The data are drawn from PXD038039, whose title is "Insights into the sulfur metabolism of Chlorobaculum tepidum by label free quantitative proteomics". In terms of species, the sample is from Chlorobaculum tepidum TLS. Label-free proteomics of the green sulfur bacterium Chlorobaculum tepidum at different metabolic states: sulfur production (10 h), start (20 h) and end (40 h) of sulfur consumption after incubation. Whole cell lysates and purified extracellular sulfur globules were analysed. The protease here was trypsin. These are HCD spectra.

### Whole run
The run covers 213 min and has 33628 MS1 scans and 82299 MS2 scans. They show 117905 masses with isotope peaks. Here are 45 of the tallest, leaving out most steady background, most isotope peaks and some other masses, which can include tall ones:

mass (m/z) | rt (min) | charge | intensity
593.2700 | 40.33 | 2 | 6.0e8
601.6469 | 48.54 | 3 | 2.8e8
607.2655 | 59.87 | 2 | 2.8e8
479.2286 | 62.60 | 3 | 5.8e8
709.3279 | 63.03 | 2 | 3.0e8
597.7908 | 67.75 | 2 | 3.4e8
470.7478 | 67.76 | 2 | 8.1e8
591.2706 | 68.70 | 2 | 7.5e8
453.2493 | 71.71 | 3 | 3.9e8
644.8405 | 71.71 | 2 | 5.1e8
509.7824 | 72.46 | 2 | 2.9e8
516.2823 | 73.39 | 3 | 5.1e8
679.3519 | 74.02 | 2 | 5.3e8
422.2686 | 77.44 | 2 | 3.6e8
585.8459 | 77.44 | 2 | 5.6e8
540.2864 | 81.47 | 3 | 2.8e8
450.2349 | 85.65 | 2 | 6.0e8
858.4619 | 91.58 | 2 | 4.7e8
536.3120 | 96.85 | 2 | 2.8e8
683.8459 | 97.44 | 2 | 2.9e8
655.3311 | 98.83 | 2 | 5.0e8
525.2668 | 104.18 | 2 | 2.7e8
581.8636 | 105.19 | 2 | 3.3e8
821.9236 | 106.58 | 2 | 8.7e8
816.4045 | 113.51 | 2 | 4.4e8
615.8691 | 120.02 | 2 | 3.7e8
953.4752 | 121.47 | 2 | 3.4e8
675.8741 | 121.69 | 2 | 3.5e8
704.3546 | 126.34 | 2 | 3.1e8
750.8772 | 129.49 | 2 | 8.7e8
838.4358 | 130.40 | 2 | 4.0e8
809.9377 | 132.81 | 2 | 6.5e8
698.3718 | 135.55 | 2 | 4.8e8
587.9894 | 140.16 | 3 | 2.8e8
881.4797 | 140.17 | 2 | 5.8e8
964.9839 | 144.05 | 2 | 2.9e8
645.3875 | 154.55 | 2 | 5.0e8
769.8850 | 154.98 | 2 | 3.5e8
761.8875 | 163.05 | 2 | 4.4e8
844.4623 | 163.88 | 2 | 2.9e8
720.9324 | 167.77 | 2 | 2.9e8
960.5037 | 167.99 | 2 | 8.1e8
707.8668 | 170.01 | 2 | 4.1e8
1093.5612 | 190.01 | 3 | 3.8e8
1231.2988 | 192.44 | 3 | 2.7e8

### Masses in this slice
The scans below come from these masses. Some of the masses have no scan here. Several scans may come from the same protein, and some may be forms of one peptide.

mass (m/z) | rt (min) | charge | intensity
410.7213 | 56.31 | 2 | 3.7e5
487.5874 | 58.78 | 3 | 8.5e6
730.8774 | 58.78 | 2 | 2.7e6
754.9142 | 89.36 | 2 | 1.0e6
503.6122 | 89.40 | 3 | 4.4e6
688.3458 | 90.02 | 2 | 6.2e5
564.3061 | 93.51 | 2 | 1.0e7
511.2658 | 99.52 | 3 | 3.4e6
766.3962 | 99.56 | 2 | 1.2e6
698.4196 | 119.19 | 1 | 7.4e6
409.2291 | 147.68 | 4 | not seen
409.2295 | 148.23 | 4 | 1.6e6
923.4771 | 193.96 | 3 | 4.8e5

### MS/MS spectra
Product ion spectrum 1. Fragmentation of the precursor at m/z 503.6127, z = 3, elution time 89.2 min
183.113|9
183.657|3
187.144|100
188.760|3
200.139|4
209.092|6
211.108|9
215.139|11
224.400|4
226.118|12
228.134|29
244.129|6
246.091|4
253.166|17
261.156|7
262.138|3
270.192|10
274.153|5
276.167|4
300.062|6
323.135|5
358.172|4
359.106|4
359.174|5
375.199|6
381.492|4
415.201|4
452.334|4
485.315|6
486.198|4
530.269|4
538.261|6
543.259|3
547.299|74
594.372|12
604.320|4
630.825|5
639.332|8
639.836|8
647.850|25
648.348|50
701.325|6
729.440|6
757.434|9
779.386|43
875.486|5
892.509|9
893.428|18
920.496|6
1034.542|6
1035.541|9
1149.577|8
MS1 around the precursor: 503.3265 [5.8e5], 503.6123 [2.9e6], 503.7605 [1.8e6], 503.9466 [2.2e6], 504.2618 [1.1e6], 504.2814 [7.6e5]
Fragment annotation: {"y2 +NK": 261.156, "y3 +N": 375.199, "y4 +Y": 538.261, "y5 +Y": 701.325, "y10^2+": 647.850, "b2 +TI": 215.139, "y2-17": 244.129, "y3-17": 358.172, "y10-17^2+": 639.332, "a2": 187.144, "y10-17^2+ isotope": 639.836}
Peptide call: TIIRPINYYNNK (0.90)

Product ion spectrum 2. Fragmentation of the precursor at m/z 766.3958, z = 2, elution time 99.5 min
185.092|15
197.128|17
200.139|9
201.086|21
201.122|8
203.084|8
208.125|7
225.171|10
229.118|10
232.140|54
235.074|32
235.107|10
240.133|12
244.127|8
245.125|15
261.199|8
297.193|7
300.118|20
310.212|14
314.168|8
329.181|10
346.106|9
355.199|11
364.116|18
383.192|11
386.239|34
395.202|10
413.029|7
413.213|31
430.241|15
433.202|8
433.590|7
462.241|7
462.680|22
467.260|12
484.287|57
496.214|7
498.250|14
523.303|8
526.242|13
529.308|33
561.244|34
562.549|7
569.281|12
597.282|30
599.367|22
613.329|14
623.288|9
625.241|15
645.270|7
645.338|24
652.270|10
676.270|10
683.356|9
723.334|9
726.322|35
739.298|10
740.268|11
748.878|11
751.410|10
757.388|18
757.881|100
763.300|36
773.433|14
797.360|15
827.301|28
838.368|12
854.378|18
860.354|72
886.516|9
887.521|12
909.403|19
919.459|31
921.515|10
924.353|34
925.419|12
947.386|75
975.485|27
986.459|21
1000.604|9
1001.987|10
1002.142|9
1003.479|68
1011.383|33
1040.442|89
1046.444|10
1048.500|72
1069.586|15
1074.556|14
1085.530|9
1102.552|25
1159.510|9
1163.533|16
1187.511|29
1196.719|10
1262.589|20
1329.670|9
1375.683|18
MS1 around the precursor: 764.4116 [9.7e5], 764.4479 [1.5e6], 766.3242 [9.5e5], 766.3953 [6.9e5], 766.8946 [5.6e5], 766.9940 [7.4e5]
Fragment annotation: {"y4": 430.241, "y5 +V": 529.308, "y9": 919.459, "y10 +E": 1048.500, "y11 +D": 1163.533, "y12 +V": 1262.589, "y13 +L": 1375.683, "b4": 484.287, "b5 +E": 613.329, "b9": 1003.479, "b10 +V": 1102.552, "y2-17": 245.125, "y4-17": 413.213, "y12-17^2+": 623.288, "b4-17": 467.260, "b9-17": 986.459, "b10-17": 1085.530, "a9": 975.485, "a10": 1074.556, "parent-18^2+": 757.388, "parent-17^2+": 757.881, "VPAS internal": 355.199, "GEVP internal": 383.192}
Peptide call: RLVDEFGGEVPASR (0.99)
Probably co-isolated: MAVSHAEAGADFVSPSDM[Oxidation]MDGR, 3+, precursor 766.32. Ions: b2 203.084, y2 232.140, b5 526.242, b6 597.282, y5 625.241, b7 726.322, y6 740.268, b8 797.360, y7 827.301, b9 854.378, y8 924.353, b10 925.419, y9 1011.383, b11 1040.442, b12 1187.511

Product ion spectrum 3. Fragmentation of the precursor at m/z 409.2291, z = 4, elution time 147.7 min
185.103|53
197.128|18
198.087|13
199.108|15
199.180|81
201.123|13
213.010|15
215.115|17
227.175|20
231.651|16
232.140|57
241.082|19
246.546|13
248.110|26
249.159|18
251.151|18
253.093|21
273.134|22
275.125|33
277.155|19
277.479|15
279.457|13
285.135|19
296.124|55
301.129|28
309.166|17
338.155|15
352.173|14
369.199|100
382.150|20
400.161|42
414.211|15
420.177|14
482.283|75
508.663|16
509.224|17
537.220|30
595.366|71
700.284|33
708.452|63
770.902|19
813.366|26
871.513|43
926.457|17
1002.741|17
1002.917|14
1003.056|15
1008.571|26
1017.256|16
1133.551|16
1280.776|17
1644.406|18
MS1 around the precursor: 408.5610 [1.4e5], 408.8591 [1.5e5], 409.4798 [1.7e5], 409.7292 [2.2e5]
Fragment annotation: {"y2 +GR": 232.140, "y3 +H": 369.199, "y3^2+": 185.103, "y4 +L": 482.283, "y5 +L": 595.366, "y6 +L": 708.452, "y7 +Y": 871.513, "y8 +H": 1008.571, "b2 +LI": 227.175, "b7": 926.457, "y2-17": 215.115, "y3-17": 352.173, "a2": 199.180, "YL-28 internal": 249.159, "LH internal": 251.151, "HY-28 internal": 273.134, "HH internal": 275.125, "YL internal": 277.155, "FH internal": 285.135, "HY internal": 301.129, "DFH internal": 400.161, "HYL internal": 414.211, "DFHH internal": 537.220}
Peptide call: LIDFHHYLLLHGR (0.99)

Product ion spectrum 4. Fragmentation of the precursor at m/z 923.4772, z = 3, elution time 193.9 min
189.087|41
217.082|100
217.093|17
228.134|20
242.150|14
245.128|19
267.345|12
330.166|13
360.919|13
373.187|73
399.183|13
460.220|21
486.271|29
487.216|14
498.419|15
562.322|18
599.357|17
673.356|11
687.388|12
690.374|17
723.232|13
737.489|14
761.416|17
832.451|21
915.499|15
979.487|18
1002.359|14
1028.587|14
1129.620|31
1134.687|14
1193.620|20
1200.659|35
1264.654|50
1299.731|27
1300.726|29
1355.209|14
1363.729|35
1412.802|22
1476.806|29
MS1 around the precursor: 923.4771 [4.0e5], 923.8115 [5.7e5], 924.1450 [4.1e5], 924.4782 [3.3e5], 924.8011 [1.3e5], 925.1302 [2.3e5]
Fragment annotation: {"y5": 562.322, "y6 +Q": 690.374, "y7 +A": 761.416, "y8 +A": 832.451, "y9 +M[Oxidation]": 979.487, "y11 +TI": 1193.620, "y12 +A": 1264.654, "y13 +V": 1363.729, "y14 +L": 1476.806, "b2 +SE": 217.082, "b3 +L": 330.166, "y6-17": 673.356, "y11-64": 1129.620, "y12-64": 1200.659, "y13-64": 1299.731, "y14-64": 1412.802, "a2": 189.087, "LN internal": 228.134, "QL internal": 242.150, "PF internal": 245.128, "PFQ internal": 373.187, "SPFQ internal": 460.220, "PFQL internal": 486.271, "PFQLL internal": 599.357, "y13-64 isotope": 1300.726}
Peptide call: SELNFESPFQLLVATIM[Oxidation]AAQATDKK (0.90)

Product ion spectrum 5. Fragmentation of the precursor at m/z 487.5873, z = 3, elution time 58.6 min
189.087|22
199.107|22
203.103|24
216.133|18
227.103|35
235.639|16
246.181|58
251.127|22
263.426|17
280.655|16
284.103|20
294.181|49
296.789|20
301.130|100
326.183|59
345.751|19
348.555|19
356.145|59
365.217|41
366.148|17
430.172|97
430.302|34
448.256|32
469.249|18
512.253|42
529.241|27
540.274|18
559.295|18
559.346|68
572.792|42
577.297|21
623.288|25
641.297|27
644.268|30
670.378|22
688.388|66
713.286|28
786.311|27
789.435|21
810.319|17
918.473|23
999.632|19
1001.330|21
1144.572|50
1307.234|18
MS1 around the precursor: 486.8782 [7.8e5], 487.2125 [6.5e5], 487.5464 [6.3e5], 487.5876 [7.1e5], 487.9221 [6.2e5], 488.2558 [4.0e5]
Fragment annotation: {"y2 +VK": 246.181, "y4 +AL": 430.302, "y5 +E": 559.346, "y6 +E": 688.388, "y7 +T": 789.435, "y8 +E": 918.473, "y10 +PE": 1144.572, "y10^2+": 572.792, "b2 +TS": 189.087, "y6-18": 670.378, "b4-17^2+": 199.107, "PEE internal": 356.145}
Peptide call: TSKPEETEEALVK (0.99)
Probably co-isolated: YHEVDSSEM[Oxidation]AFK, 3+, precursor 486.88. Ions: y2 294.181, b2 301.130, y3 365.217, b3 430.172, y4 512.253, b4 529.241, y5 641.297, b5 644.268

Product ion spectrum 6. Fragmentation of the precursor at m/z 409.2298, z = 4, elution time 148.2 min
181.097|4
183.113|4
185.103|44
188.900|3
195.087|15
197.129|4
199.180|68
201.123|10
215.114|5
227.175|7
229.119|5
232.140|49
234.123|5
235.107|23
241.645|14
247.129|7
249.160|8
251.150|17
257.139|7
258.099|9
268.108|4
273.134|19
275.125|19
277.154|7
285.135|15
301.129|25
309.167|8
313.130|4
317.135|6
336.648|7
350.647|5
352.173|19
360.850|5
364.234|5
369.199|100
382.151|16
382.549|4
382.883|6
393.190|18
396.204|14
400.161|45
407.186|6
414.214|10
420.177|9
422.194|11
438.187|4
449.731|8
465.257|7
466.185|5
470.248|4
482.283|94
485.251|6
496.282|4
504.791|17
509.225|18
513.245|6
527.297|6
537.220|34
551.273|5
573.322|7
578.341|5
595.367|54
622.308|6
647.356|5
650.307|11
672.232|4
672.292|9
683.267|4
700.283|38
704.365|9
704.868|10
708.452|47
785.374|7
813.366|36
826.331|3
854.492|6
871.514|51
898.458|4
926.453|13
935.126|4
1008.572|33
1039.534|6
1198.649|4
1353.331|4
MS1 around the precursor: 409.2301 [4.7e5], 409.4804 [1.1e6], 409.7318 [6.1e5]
The same precursor as scan 3. Shared peaks include that scan's y2, y3, y3^2+, y4, y5, y6, y7 and y8.
Fragment annotation: {"y2 +GR": 232.140, "y3 +H": 369.199, "y3^2+": 185.103, "y4 +L": 482.283, "y4^2+": 241.645, "y5 +L": 595.367, "y6 +L": 708.452, "y7 +Y": 871.514, "y8 +H": 1008.572, "y8^2+": 504.791, "y9^2+ +H": 573.322, "y9^3+": 382.549, "y11^2+ +DF": 704.365, "b2 +LI": 227.175, "b7": 926.453, "b8 +L": 1039.534, "y2-17": 215.114, "y3-17": 352.173, "y4-17": 465.257, "y5-17": 578.341, "y7-17": 854.492, "y8-17^2+": 496.282, "a2": 199.180, "a7": 898.458, "HG internal": 195.087, "ID-28 internal": 201.123, "ID internal": 229.119, "HH-28 internal": 247.129, "YL-28 internal": 249.160, "LH internal": 251.150, "FH-28 internal": 257.139, "HY-28 internal": 273.134, "HH internal": 275.125, "YL internal": 277.154, "FH internal": 285.135, "HY internal": 301.129, "LLH internal": 364.234, "DFH internal": 400.161, "HYL internal": 414.214, "FHH internal": 422.194, "HHY internal": 438.187, "IDFH internal": 513.245, "HYLL internal": 527.297, "DFHH internal": 537.220, "HHYL internal": 551.273, "y9^3+ isotope": 382.883, "y11^2+ isotope": 704.868}
Peptide call: LIDFHHYLLLHGR (0.99)

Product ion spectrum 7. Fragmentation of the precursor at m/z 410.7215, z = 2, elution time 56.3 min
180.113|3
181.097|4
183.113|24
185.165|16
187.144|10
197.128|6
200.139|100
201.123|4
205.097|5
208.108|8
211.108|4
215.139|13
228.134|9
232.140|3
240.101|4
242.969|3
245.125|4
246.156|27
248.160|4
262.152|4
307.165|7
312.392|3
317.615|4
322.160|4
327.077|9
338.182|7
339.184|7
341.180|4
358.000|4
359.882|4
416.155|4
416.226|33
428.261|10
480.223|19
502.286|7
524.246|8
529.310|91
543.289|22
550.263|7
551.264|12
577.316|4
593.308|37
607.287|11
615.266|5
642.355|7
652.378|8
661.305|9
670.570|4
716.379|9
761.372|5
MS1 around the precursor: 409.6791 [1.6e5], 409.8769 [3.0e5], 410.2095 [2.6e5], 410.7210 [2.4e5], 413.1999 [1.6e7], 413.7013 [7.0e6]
Fragment annotation: {"y2 +SR": 262.152, "y4 +AM[Oxidation]": 480.223, "y5 +L": 593.308, "b2 +NI": 228.134, "y2-17": 245.125, "y4-64": 416.226, "y5-64": 529.310, "b2-17": 211.108, "a2": 200.139}
Peptide call: NILAM[Oxidation]SR (0.95)

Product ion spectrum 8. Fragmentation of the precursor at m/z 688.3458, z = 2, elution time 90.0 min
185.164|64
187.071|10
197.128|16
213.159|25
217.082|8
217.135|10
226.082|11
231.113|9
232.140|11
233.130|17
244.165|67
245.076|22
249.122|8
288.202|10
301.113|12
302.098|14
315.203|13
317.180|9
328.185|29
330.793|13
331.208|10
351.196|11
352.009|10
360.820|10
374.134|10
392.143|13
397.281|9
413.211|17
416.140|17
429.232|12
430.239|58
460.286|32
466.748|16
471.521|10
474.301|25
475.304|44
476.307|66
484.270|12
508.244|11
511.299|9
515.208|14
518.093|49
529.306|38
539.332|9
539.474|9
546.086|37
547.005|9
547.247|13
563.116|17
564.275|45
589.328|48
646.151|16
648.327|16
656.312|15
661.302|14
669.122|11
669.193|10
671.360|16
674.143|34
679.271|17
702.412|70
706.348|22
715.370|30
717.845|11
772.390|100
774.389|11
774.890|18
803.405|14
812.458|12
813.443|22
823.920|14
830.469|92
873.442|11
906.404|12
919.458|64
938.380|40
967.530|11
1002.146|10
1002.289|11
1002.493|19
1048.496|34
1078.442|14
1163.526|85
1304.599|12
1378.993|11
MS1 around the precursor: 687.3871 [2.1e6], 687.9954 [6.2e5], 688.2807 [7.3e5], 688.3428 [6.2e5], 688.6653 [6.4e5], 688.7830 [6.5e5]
Relative to scan 2, the neutral mass is about 156.10 Da lighter. Recurring here: scan 2's y4, y5, y9, y10 and y11. Moved by the same mass: that scan's b4 to 328.185 (b3 here).
Fragment annotation: {"y4": 430.239, "y5 +V": 529.306, "y7 +GE": 715.370, "y8 +G": 772.390, "y9 +F": 919.458, "y10 +E": 1048.496, "y11 +D": 1163.526, "b2 +LV": 213.159, "b3 +D": 328.185, "y4-17": 413.211, "y5-18": 511.299, "a2": 185.164, "DEF-18 internal": 374.134, "DEF internal": 392.143}
Peptide call: LVDEFGGEVPASR (0.99)

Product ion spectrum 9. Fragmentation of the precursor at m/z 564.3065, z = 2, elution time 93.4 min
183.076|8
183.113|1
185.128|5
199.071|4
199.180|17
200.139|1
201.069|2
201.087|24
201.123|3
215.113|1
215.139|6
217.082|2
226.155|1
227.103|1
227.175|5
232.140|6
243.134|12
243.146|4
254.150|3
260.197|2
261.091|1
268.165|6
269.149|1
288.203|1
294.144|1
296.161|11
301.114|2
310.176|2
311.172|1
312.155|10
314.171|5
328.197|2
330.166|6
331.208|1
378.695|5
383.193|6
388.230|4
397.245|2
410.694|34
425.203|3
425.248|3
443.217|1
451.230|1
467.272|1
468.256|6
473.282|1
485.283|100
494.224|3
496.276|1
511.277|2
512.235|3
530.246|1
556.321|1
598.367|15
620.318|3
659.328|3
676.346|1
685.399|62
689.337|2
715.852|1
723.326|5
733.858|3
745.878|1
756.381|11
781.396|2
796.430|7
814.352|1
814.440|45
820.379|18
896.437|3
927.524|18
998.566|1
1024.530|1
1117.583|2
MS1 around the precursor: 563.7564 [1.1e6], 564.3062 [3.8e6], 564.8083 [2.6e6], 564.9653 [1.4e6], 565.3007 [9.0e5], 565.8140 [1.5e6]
Fragment annotation: {"y2 +GR": 232.140, "y3 +V": 331.208, "y4 +G": 388.230, "y5 +P": 485.283, "y5^2+": 243.146, "y6 +L": 598.367, "y7 +S": 685.399, "y8 +E": 814.440, "y9 +L": 927.524, "y10 +A": 998.566, "b2 +EA": 201.087, "b3 +L": 314.171, "b4 +E": 443.217, "b5 +S": 530.246, "y2-17": 215.113, "y5-17": 468.256, "y8-18": 796.430, "b2-18": 183.076, "b3-18": 296.161, "b4-18": 425.203, "b5-18": 512.235, "SL-18 internal": 183.113, "AL internal": 185.128, "ES-18 internal": 199.071, "SL internal": 201.123, "LE-28 internal": 215.139, "ES internal": 217.082, "LE internal": 243.134, "PGV internal": 254.150, "LPG internal": 268.165, "PGVG internal": 311.172, "LES-18 internal": 312.155, "LES internal": 330.166}
Peptide call: EALESLPGVGR (0.99)

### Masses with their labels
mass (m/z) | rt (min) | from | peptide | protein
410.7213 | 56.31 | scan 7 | NILAM[Oxidation]SR | nth
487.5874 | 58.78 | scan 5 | TSKPEETEEALVK | nth
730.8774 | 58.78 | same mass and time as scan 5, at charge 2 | TSKPEETEEALVK | nth
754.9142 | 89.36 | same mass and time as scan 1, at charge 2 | TIIRPINYYNNK | nth
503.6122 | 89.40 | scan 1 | TIIRPINYYNNK | nth
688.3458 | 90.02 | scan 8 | LVDEFGGEVPASR | nth
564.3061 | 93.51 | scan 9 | EALESLPGVGR | nth
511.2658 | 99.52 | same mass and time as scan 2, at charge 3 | RLVDEFGGEVPASR | nth
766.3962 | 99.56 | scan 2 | RLVDEFGGEVPASR | nth
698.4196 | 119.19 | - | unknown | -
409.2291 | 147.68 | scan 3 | LIDFHHYLLLHGR | nth
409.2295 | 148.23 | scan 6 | LIDFHHYLLLHGR | nth
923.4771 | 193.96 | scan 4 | SELNFESPFQLLVATIM[Oxidation]AAQATDKK | nth

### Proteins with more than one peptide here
- Scans 1, 2, 3, 4, 5, 6, 7, 8 and 9: 8 peptides of Endonuclease III (nth, Q8KBS3). These scans cover residues 25-49, 77-88, 91-122, 156-168 and 175-187 of its 213 residues.